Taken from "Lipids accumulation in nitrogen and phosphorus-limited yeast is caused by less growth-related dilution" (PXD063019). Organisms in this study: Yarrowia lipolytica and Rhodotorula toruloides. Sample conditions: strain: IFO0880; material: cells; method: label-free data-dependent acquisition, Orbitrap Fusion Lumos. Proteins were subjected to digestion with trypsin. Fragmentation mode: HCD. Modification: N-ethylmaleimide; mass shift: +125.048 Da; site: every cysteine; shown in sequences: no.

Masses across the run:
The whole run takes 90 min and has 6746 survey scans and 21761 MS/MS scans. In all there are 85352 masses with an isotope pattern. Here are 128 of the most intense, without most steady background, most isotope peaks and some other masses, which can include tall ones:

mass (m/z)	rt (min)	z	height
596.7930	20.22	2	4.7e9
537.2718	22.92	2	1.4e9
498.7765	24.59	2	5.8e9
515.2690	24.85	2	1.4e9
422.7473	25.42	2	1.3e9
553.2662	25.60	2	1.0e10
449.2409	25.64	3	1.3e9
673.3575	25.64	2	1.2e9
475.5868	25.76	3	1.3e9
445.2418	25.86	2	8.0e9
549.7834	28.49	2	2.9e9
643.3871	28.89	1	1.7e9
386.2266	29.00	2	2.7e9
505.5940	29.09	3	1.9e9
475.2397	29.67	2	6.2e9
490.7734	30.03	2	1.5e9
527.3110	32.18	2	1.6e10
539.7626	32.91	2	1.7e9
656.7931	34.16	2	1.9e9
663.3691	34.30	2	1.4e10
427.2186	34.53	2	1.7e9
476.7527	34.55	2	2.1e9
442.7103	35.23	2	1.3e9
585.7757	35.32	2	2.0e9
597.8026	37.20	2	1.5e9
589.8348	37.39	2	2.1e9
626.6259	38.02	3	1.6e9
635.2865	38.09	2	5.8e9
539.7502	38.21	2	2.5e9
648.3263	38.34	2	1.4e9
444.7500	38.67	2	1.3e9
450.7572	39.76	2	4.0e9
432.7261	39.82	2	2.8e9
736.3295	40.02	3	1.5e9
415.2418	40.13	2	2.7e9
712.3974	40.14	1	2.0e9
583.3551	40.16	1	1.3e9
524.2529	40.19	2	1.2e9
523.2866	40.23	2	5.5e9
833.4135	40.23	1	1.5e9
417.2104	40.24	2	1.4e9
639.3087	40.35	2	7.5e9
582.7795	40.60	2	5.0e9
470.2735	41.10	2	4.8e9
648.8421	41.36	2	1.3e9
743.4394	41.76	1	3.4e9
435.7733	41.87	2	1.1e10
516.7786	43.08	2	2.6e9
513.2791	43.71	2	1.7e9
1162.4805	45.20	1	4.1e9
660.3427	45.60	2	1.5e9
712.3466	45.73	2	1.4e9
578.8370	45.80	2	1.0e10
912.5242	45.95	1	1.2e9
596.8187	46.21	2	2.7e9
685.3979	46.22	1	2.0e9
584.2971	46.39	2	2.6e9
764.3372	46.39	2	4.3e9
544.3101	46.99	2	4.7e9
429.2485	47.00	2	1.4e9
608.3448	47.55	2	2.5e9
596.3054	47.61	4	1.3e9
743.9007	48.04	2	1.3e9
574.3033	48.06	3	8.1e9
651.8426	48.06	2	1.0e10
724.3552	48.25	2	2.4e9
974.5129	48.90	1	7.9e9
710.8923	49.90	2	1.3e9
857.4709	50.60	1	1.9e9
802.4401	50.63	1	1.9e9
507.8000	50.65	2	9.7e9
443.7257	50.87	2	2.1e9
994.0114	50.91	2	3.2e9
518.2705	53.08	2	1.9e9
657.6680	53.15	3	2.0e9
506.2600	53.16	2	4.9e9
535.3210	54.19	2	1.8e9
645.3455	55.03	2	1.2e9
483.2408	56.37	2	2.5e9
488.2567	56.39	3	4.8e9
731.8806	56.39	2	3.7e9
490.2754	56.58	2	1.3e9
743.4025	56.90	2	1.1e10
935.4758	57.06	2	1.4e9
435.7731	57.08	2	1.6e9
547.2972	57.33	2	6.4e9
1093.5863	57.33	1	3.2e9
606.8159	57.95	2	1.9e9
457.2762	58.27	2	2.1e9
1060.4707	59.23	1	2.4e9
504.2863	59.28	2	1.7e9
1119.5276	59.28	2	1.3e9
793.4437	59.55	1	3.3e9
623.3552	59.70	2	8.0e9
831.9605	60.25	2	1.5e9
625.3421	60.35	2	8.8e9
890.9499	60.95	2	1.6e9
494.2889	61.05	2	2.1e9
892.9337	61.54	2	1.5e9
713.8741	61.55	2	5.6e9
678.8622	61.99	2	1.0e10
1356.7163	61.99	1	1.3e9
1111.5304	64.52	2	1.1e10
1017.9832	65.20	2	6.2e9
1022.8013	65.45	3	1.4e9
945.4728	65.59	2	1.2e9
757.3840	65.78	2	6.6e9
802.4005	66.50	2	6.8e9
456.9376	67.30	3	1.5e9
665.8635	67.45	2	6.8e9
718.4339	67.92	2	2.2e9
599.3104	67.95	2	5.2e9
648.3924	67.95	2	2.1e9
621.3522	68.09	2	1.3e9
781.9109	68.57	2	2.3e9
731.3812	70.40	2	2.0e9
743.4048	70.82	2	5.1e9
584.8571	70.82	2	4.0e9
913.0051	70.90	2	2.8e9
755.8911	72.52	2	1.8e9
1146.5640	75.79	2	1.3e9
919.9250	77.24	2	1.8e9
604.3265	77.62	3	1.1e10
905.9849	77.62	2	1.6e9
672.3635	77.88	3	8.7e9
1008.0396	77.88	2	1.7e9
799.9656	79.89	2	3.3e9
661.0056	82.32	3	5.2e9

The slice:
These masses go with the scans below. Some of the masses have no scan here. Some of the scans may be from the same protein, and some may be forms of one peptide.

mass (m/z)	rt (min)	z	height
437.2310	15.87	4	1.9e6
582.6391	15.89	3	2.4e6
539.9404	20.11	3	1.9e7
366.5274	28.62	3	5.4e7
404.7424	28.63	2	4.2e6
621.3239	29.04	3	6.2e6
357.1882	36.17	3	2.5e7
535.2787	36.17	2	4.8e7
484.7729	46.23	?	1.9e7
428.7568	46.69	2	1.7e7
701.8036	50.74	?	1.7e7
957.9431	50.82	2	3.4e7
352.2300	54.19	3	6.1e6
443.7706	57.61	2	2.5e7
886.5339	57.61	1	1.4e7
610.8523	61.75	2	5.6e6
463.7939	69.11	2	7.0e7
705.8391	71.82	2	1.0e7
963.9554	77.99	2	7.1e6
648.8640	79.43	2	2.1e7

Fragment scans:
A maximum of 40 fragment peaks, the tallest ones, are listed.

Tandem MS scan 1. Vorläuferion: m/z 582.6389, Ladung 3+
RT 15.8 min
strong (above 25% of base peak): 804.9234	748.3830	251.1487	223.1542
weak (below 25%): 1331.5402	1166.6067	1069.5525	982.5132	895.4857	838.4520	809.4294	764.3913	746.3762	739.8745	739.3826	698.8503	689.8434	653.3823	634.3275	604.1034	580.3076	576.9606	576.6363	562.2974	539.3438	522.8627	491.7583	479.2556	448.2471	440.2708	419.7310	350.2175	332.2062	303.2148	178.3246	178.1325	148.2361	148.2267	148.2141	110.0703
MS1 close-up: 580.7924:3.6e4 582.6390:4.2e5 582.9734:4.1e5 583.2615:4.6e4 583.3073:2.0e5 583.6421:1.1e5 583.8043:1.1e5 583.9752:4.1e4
Labelled peaks: 303.2148 y2, 440.2708 y3, 539.3438 y4, 653.3823 y5, 838.4520 y8, 419.7310 y8++, 895.4857 y9, 448.2471 y9++, 982.5132 y10, 491.7583 y10++, 1069.5525 y11, 1166.6067 y12, 634.3275 y13++, 698.8503 y14++, 748.3830 y15++, 804.9234 y16++, 251.1487 b2, 350.2175 b3, 479.2556 b4, 580.3076 b5, 764.3913 b7, 689.8434 y14-H2O++, 739.3826 y15-H2O++, 739.8745 y15-NH3++, 332.2062 b3-H2O, 562.2974 b5-H2O, 746.3762 b7-H2O, 223.1542 a2, 576.6363 prec-H2O+++, 576.9606 prec-NH3+++, 110.0703 imm H
Proposed peptide: HIVETPSSGGGANVHRK [99%]
From: Uncharacterized protein (FGENESH: predicted gene_8.75, A0A0K3CF81)

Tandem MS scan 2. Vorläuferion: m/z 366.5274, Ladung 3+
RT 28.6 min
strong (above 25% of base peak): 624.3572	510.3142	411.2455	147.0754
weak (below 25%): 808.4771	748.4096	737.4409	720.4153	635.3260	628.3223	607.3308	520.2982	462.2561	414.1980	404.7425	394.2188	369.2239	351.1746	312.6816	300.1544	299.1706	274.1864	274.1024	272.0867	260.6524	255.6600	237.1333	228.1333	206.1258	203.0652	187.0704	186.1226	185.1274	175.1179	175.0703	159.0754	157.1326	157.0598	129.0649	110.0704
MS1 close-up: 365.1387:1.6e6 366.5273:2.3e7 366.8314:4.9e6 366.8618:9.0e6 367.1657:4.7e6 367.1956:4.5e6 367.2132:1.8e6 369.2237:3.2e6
Labelled peaks: 175.1179 y1, 274.1864 y2, 411.2455 y3, 206.1258 y3++, 510.3142 y4, 255.6600 y4++, 624.3572 y5, 312.6816 y5++, 737.4409 y6, 369.2239 y6++, 808.4771 y7, 404.7425 y7++, 462.2561 y8++, 175.0703 b2, 394.2188 y3-NH3, 607.3308 y5-NH3, 720.4153 y6-NH3, 157.0598 b2-H2O, 272.0867 b3-H2O, 147.0754 a2, 157.1326 int. AI-CO, 159.0754 int. DA-CO, 185.1274 int. AI, 187.0704 int. DA, 203.0652 int. SD, 228.1333 int. IN, 237.1333 int. VH, 274.1024 int. SDA, 299.1706 int. AIN, 300.1544 int. DAI, 351.1746 int. NVH, 414.1980 int. DAIN, 110.0704 imm H
Proposed peptide: SSDAINVHVR [99%]
From: Molybdopterin biosynthesis protein MoeA (Rt10032_c06g2693, A0A511KFG9)

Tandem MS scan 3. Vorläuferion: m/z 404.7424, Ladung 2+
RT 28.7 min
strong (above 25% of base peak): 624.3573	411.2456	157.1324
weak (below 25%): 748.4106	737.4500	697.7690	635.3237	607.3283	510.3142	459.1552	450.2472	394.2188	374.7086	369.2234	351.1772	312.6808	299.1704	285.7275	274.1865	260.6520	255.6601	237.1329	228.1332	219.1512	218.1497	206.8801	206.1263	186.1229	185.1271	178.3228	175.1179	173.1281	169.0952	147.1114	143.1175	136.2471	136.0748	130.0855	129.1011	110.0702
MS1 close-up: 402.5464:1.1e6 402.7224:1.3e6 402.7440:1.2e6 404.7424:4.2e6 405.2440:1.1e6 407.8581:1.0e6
Against scan 2, the neutral mass is about 289.09 Da lighter. The two peak together, so the shorter may have broken off the longer in the ion source. Shared peaks include scan 2's y1, y2, y3, y4, y4++, y5, y5++ and y6++.
Labelled peaks: 175.1179 y1, 274.1865 y2, 411.2456 y3, 510.3142 y4, 255.6601 y4++, 624.3573 y5, 312.6808 y5++, 369.2234 y6++, 185.1271 b2, 299.1704 b3, 394.2188 y3-NH3, 607.3283 y5-NH3, 157.1324 a2, 228.1332 int. IN, 237.1329 int. VH, 351.1772 int. NVH, 450.2472 int. NVHV, 110.0702 imm H
Proposed peptide: AINVHVR [99%]
From: Molybdopterin biosynthesis protein MoeA (Rt10032_c06g2693, A0A511KFG9)

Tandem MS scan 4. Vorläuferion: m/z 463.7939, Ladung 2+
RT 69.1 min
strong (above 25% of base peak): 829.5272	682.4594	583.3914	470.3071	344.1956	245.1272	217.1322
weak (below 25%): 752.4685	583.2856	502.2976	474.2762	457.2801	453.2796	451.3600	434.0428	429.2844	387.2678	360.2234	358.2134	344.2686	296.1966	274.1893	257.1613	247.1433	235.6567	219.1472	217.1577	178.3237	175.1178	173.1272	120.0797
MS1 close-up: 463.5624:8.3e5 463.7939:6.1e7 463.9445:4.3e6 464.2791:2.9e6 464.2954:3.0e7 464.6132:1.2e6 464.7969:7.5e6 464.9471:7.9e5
Labelled peaks: 175.1178 y1, 274.1893 y2, 470.3071 y4, 235.6567 y4++, 583.3914 y5, 682.4594 y6, 829.5272 y7, 245.1272 b2, 344.1956 b3, 457.2801 b4, 752.4685 b7, 257.1613 y2-NH3, 453.2796 y4-NH3, 217.1322 a2, 429.2844 a4, 219.1472 int. FV-CO, 247.1433 int. FV, 296.1966 int. PVV, 120.0797 imm F
Proposed peptide: PFVLPVVR [99%]
From: Aspartate aminotransferase (FGENESH: predicted gene_1.503, A0A0K3C7K8)

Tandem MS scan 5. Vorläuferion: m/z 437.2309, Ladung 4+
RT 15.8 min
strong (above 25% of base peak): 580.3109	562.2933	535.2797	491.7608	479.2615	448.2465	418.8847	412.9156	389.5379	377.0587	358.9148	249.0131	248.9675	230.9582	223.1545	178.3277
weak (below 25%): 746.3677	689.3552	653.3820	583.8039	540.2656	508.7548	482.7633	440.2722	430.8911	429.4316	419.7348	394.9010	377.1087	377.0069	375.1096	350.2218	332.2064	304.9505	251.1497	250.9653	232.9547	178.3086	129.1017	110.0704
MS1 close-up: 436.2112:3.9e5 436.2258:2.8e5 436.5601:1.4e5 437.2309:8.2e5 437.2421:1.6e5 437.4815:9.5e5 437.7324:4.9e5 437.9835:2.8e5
Same neutral mass as scan 1, in a different charge state and at about the same time. The peaks in common include that scan's b3, b4, b5, y3, y5, y8++, y9++ and y10++.
Labelled peaks: 440.2722 y3, 653.3820 y5, 419.7348 y8++, 448.2465 y9++, 491.7608 y10++, 535.2797 y11++, 583.8039 y12++, 389.5379 y12+++, 251.1497 b2, 350.2218 b3, 479.2615 b4, 580.3109 b5, 129.1017 y1-H2O, 332.2064 b3-H2O, 562.2933 b5-H2O, 223.1545 a2, 110.0704 imm H
Proposed peptide: HIVETPSSGGGANVHRK [99%]
From: Uncharacterized protein (FGENESH: predicted gene_8.75, A0A0K3CF81)

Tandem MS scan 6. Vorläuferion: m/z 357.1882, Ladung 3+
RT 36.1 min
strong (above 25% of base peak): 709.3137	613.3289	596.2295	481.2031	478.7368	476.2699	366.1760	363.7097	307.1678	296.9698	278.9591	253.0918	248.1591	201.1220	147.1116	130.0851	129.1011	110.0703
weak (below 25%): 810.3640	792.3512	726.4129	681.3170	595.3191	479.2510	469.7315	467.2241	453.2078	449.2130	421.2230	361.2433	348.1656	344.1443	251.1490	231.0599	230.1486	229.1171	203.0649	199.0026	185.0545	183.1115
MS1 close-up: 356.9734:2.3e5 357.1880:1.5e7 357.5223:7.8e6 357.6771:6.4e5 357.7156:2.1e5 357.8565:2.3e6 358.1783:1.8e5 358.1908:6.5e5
Labelled peaks: 147.1116 y1, 248.1591 y2, 361.2433 y3, 476.2699 y4, 613.3289 y5, 307.1678 y5++, 726.4129 y6, 363.7097 y6++, 421.2230 y7++, 478.7368 y8++, 229.1171 b2, 344.1443 b3, 709.3137 b6, 129.1011 y1-H2O, 130.0851 y1-NH3, 230.1486 y2-H2O, 595.3191 y5-H2O, 469.7315 y8-H2O++, 201.1220 a2, 681.3170 a6, 203.0649 int. DD-CO, 231.0599 int. DD, 251.1490 int. IH, 253.0918 int. HD, 366.1760 int. DIH, 467.2241 int. HDLT, 481.2031 int. DDIH, 110.0703 imm H
Proposed peptide: LDDIHDLTK [99%]
From: Acyl-coenzyme A oxidase (Rt10032_c10g4072, A0A511KJG0)

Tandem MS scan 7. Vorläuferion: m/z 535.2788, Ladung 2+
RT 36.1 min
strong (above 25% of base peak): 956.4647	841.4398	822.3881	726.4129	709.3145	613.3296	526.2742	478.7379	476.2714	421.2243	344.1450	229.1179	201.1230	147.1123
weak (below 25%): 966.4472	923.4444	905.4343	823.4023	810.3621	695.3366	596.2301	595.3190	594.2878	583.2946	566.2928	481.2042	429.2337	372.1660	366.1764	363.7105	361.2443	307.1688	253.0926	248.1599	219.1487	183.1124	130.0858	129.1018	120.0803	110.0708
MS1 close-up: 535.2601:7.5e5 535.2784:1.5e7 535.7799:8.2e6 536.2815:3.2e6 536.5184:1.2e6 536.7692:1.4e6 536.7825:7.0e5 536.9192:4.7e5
Same neutral mass as scan 6, at another charge and at about the same time. Shared peaks include scan 6's y3, y4, y5, y5++, y6, y6++, y7++ and y8++.
Labelled peaks: 147.1123 y1, 248.1599 y2, 361.2443 y3, 476.2714 y4, 613.3296 y5, 307.1688 y5++, 726.4129 y6, 363.7105 y6++, 841.4398 y7, 421.2243 y7++, 956.4647 y8, 478.7379 y8++, 229.1179 b2, 344.1450 b3, 594.2878 b5, 709.3145 b6, 923.4444 b8, 129.1018 y1-H2O, 130.0858 y1-NH3, 595.3190 y5-H2O, 905.4343 b8-H2O, 201.1230 a2, 566.2928 a5, 526.2742 prec-H2O++, 253.0926 int. HD, 366.1764 int. DIH, 481.2042 int. DDIH, 110.0708 imm H
Proposed peptide: LDDIHDLTK [99%]
From: Acyl-coenzyme A oxidase (Rt10032_c10g4072, A0A511KJG0)

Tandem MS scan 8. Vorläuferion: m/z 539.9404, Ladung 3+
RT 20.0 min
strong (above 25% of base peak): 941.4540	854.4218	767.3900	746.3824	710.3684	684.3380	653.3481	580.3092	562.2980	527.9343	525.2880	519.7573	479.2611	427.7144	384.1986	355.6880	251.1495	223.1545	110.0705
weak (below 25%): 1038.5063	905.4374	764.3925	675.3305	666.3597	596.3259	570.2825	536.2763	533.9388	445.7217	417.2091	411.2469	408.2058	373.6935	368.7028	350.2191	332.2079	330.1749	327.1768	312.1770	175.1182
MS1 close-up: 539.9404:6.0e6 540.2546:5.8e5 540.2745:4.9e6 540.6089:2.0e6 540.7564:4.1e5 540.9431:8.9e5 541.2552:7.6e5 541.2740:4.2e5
Compared with scan 5, the neutral mass is about 128.10 Da lighter. Recurring here: that scan's b2, b3, b4 and b5. Moved by the same mass, divided by the ion's charge: scan 5's y3 to 312.1770 (y2 here), y5 to 525.2880 (y4 here), y8++ to 355.6880 (y7++ here), y9++ to 384.1986 (y8++ here), y10++ to 427.7144 (y9++ here).
Labelled peaks: 175.1182 y1, 312.1770 y2, 411.2469 y3, 525.2880 y4, 596.3259 y5, 653.3481 y6, 327.1768 y6++, 710.3684 y7, 355.6880 y7++, 767.3900 y8, 384.1986 y8++, 854.4218 y9, 427.7144 y9++, 941.4540 y10, 1038.5063 y11, 519.7573 y11++, 570.2825 y12++, 684.3380 y14++, 251.1495 b2, 350.2191 b3, 479.2611 b4, 580.3092 b5, 764.3925 b7, 675.3305 y14-H2O++, 332.2079 b3-H2O, 562.2980 b5-H2O, 330.1749 b6-H2O++, 746.3824 b7-H2O, 373.6935 b7-H2O++, 417.2091 b8-H2O++, 445.7217 b9-H2O++, 223.1545 a2, 533.9388 prec-H2O+++, 110.0705 imm H
Proposed peptide: HIVETPSSGGGANVHR [99%]
From: Uncharacterized protein (FGENESH: predicted gene_8.75, A0A0K3CF81)

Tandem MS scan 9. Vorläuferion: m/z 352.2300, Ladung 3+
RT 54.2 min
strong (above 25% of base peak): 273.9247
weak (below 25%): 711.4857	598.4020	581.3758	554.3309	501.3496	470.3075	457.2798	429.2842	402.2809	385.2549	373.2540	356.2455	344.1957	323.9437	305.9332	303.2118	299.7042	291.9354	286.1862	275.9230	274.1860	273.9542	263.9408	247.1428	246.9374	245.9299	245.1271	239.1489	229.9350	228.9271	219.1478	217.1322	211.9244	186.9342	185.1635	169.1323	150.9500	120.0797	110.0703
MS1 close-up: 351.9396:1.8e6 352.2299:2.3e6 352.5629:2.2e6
Compared with scan 4, this peptide measures about 128.09 Da heavier. Recurring here: that scan's b2, b3 and b4. Shifted by that mass, divided by the ion's charge: scan 4's y1 to 303.2118 (y2 here), y2 to 402.2809 (y3 here), y4 to 598.4020 (y5 here), y4++ to 299.7042 (y5++ here), y5 to 711.4857 (y6 here).
Labelled peaks: 303.2118 y2, 402.2809 y3, 501.3496 y4, 598.4020 y5, 299.7042 y5++, 711.4857 y6, 356.2455 y6++, 245.1271 b2, 344.1957 b3, 457.2798 b4, 554.3309 b5, 286.1862 y2-NH3, 385.2549 y3-NH3, 581.3758 y5-NH3, 217.1322 a2, 429.2842 a4, 120.0797 imm F
Proposed peptide: PFVLPVVRK [99%]
From: Aspartate aminotransferase (FGENESH: predicted gene_1.503, A0A0K3C7K8)

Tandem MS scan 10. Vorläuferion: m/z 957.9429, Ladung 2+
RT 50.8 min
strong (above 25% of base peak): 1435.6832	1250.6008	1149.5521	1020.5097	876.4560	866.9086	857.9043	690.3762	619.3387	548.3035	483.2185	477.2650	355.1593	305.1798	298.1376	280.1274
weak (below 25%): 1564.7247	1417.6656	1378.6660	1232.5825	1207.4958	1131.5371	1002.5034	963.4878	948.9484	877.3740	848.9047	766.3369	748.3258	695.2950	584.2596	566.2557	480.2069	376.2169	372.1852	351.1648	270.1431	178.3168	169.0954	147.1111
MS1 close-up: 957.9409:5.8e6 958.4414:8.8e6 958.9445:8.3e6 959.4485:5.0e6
Labelled peaks: 147.1111 y1, 305.1798 y3, 376.2169 y4, 477.2650 y5, 548.3035 y6, 619.3387 y7, 690.3762 y8, 876.4560 y9, 963.4878 y10, 1020.5097 y11, 1149.5521 y12, 1250.6008 y13, 1378.6660 y14, 1435.6832 y15, 1564.7247 y16, 866.9086 y18++, 280.1274 b3, 351.1648 b4, 480.2069 b5, 766.3369 b8, 1002.5034 y11-H2O, 1131.5371 y12-H2O, 1232.5825 y13-H2O, 1417.6656 y15-H2O, 857.9043 y18-H2O++, 748.3258 b8-H2O, 877.3740 b9-H2O, 1207.4958 b12-H2O, 948.9484 prec-H2O++, 169.0954 int. AP, 298.1376 int. PAE, 355.1593 int. PAEG, 483.2185 int. PAEGQ
Proposed peptide: [Gln->pyro-Glu]-QAPAEGQTEGSWAAATASAK [99%]
From: a variant or close relative of Molybdopterin biosynthesis protein MoeA (Rt10032_c06g2693, A0A511KFG9)

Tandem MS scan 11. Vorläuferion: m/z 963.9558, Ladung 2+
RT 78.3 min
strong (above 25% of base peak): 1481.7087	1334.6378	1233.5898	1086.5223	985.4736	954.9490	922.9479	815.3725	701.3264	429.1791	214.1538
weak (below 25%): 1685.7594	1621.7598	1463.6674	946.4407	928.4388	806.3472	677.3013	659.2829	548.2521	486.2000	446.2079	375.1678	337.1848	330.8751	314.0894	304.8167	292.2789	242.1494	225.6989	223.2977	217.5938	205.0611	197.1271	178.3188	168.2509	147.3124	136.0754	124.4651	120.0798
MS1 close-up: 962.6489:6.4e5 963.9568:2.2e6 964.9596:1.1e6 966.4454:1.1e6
Labelled peaks: 375.1678 y2, 701.3264 y5, 815.3725 y6, 985.4736 y8, 1086.5223 y9, 1233.5898 y10, 1334.6378 y11, 1481.7087 y12, 1685.7594 y14, 242.1494 b2, 446.2079 b4, 486.2000 y3-NH3, 1621.7598 y14-CH4SO, 429.1791 b4-NH3, 677.3013 b6-NH3, 214.1538 a2, 954.9490 prec-H2O++, 120.0798 imm F
Proposed peptide: QIGM[Oxidation]FTFTGLNPTQCK [99%]
From: Aspartate aminotransferase (FGENESH: predicted gene_1.503, A0A0K3C7K8)

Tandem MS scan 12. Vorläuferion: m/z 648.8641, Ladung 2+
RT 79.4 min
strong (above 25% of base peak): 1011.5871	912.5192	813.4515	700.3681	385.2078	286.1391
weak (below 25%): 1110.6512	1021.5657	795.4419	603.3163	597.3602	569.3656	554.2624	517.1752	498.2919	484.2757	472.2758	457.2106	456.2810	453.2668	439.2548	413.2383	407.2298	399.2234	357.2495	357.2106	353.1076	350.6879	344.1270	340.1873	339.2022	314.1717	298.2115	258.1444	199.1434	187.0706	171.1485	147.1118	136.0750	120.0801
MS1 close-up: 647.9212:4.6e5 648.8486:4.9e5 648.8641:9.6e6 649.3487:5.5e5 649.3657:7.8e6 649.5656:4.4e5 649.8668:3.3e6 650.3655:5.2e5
Labelled peaks: 147.1118 y1, 357.2495 y3, 472.2758 y4, 603.3163 y5, 700.3681 y6, 350.6879 y6++, 813.4515 y7, 407.2298 y7++, 912.5192 y8, 1011.5871 y9, 1110.6512 y10, 187.0706 b2, 286.1391 b3, 385.2078 b4, 484.2757 b5, 597.3602 b6, 795.4419 y7-H2O, 258.1444 a3, 357.2106 a4, 456.2810 a5, 569.3656 a6, 171.1485 int. VV-CO, 199.1434 int. VV, 298.2115 int. VVV, 314.1717 int. DVV, 344.1270 int. PMD, 413.2383 int. DVVV, 457.2106 int. LPMD, 554.2624 int. PMDPL
Proposed peptide: ADVVVLPMDPLK [99%]
From: Amidohydrolase 3 domain-containing protein (AAT19DRAFT_15068, A0A2T0A9L7)

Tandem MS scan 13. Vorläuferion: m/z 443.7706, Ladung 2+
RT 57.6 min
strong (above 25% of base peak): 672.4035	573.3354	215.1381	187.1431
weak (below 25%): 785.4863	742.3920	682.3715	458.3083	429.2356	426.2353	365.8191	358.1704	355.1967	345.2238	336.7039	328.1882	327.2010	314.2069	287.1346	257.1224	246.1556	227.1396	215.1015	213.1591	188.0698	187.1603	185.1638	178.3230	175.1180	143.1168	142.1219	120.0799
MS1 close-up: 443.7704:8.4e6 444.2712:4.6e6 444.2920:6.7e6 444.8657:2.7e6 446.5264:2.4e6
Labelled peaks: 175.1180 y1, 246.1556 y2, 345.2238 y3, 458.3083 y4, 573.3354 y5, 672.4035 y6, 336.7039 y6++, 785.4863 y7, 215.1381 b2, 314.2069 b3, 429.2356 b4, 328.1882 y6-NH3++, 187.1431 a2, 185.1638 int. LV-CO, 213.1591 int. LV, 215.1015 int. VD
Proposed peptide: TLVDLVAR [99%]
From: Snf7-domain containing protein (AAT19DRAFT_15587, A0A2T0A7N5)

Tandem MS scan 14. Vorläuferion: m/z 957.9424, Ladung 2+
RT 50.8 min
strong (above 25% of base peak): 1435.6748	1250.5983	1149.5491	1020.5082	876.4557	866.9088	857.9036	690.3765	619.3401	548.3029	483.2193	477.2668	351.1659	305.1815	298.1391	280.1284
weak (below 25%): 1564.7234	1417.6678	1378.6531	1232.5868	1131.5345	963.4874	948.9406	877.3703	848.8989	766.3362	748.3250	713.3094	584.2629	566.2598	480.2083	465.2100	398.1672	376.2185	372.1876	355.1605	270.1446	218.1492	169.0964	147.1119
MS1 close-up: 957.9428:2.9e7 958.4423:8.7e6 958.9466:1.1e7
Same precursor as scan 10 and at about the same time. The peaks in common include that scan's y10, y11, y12, y13, y14, y15, y16 and y18++.
Labelled peaks: 147.1119 y1, 218.1492 y2, 305.1815 y3, 376.2185 y4, 477.2668 y5, 548.3029 y6, 619.3401 y7, 690.3765 y8, 876.4557 y9, 963.4874 y10, 1020.5082 y11, 1149.5491 y12, 1250.5983 y13, 1378.6531 y14, 1435.6748 y15, 1564.7234 y16, 866.9088 y18++, 280.1284 b3, 351.1659 b4, 480.2083 b5, 766.3362 b8, 1131.5345 y12-H2O, 1232.5868 y13-H2O, 1417.6678 y15-H2O, 857.9036 y18-H2O++, 748.3250 b8-H2O, 877.3703 b9-H2O, 948.9406 prec-H2O++, 169.0964 int. AP, 298.1391 int. PAE, 355.1605 int. PAEG, 483.2193 int. PAEGQ, 584.2629 int. PAEGQT
Proposed peptide: [Gln->pyro-Glu]-QAPAEGQTEGSWAAATASAK [99%]
From: a variant or close relative of Molybdopterin biosynthesis protein MoeA (Rt10032_c06g2693, A0A511KFG9)

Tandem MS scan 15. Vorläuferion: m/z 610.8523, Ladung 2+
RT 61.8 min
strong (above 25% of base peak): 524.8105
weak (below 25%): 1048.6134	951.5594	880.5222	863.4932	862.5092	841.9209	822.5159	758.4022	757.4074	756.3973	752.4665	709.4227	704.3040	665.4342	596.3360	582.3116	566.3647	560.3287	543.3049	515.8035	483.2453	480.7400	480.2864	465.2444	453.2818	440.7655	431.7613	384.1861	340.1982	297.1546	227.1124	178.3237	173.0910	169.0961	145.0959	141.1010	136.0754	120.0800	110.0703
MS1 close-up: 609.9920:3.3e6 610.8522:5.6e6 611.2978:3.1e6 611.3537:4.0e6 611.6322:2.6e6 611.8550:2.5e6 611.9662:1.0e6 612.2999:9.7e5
Labelled peaks: 227.1124 y2, 340.1982 y3, 453.2818 y4, 566.3647 y5, 665.4342 y6, 752.4665 y7, 880.5222 y8, 440.7655 y8++, 951.5594 y9, 1048.6134 y10, 524.8105 y10++, 560.3287 y11++, 173.0910 b2, 862.5092 y8-H2O, 431.7613 y8-H2O++, 515.8035 y10-H2O++, 863.4932 b9-H2O, 145.0959 a2, 141.1010 int. AP-CO, 169.0961 int. AP, 297.1546 int. PAQ, 384.1861 int. PAQS, 596.3360 int. PAQSVI, 110.0703 imm H
Proposed peptide: TAPAQSVILLHA [99%]
From: Aspartate aminotransferase (FGENESH: predicted gene_1.503, A0A0K3C7K8)

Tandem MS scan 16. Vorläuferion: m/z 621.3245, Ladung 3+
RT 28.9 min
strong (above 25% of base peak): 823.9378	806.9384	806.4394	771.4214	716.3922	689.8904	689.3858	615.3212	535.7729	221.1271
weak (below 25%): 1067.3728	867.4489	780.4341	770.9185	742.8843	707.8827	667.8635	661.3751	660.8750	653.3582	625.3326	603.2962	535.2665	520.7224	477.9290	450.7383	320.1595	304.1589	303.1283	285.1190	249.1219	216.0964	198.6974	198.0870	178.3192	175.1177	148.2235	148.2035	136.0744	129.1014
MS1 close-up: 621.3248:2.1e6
Labelled peaks: 175.1177 y1, 667.8635 y13++, 716.3922 y14++, 823.9378 y16++, 867.4489 y17++, 216.0964 b2, 303.1283 b3, 707.8827 y14-NH3++, 771.4214 y15-H2O++, 198.0870 b2-H2O, 285.1190 b3-H2O, 615.3212 prec-H2O+++
Proposed peptide: QSSQPGGVRQPSPPNVAR [90%]
From: Uncharacterized protein (FGENESH: predicted gene_8.75, A0A0K3CF81)

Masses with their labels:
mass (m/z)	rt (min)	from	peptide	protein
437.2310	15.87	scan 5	HIVETPSSGGGANVHRK	Uncharacterized protein (A0A0K3CF81)
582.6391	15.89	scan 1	HIVETPSSGGGANVHRK	Uncharacterized protein (A0A0K3CF81)
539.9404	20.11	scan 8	HIVETPSSGGGANVHR	Uncharacterized protein (A0A0K3CF81)
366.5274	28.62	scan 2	SSDAINVHVR	Molybdopterin biosynthesis protein MoeA (A0A511KFG9)
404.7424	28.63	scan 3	AINVHVR	Molybdopterin biosynthesis protein MoeA (A0A511KFG9)
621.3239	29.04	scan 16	QSSQPGGVRQPSPPNVAR	Uncharacterized protein (A0A0K3CF81)
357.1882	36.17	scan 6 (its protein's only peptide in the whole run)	LDDIHDLTK	Acyl-coenzyme A oxidase (A0A511KJG0) (rests on one peptide)
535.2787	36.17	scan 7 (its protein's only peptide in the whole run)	LDDIHDLTK	Acyl-coenzyme A oxidase (A0A511KJG0) (rests on one peptide)
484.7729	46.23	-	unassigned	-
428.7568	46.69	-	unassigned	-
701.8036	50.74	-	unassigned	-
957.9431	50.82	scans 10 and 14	[Gln->pyro-Glu]-QAPAEGQTEGSWAAATASAK	a variant or close relative of Molybdopterin biosynthesis protein MoeA (A0A511KFG9)
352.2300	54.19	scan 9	PFVLPVVRK	Aspartate aminotransferase (A0A0K3C7K8)
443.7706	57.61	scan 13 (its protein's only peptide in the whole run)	TLVDLVAR	Snf7-domain containing protein (A0A2T0A7N5) (rests on one peptide)
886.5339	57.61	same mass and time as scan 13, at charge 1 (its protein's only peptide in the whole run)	TLVDLVAR	Snf7-domain containing protein (A0A2T0A7N5) (rests on one peptide)
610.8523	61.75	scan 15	TAPAQSVILLHA	Aspartate aminotransferase (A0A0K3C7K8)
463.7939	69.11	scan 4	PFVLPVVR	Aspartate aminotransferase (A0A0K3C7K8)
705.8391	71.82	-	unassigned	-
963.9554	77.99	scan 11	QIGM[Oxidation]FTFTGLNPTQCK	Aspartate aminotransferase (A0A0K3C7K8)
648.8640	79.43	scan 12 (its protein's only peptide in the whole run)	ADVVVLPMDPLK	Amidohydrolase 3 domain-containing protein (A0A2T0A9L7) (rests on one peptide)

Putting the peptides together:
- Scans 1, 5, 8 and 16: 3 peptides of Uncharacterized protein (FGENESH: predicted gene_8.75, A0A0K3CF81). These scans cover residues 925-942 and 1168-1184 of its 1235 residues.
- Scans 2, 3, 10 and 14: 3 peptides of Molybdopterin biosynthesis protein MoeA (Rt10032_c06g2693, A0A511KFG9) or of its close relatives.
- Scans 4, 9, 11 and 15: 4 peptides of Aspartate aminotransferase (FGENESH: predicted gene_1.503, A0A0K3C7K8). These scans cover residues 75-83, 209-220 and 395-410 of its 451 residues.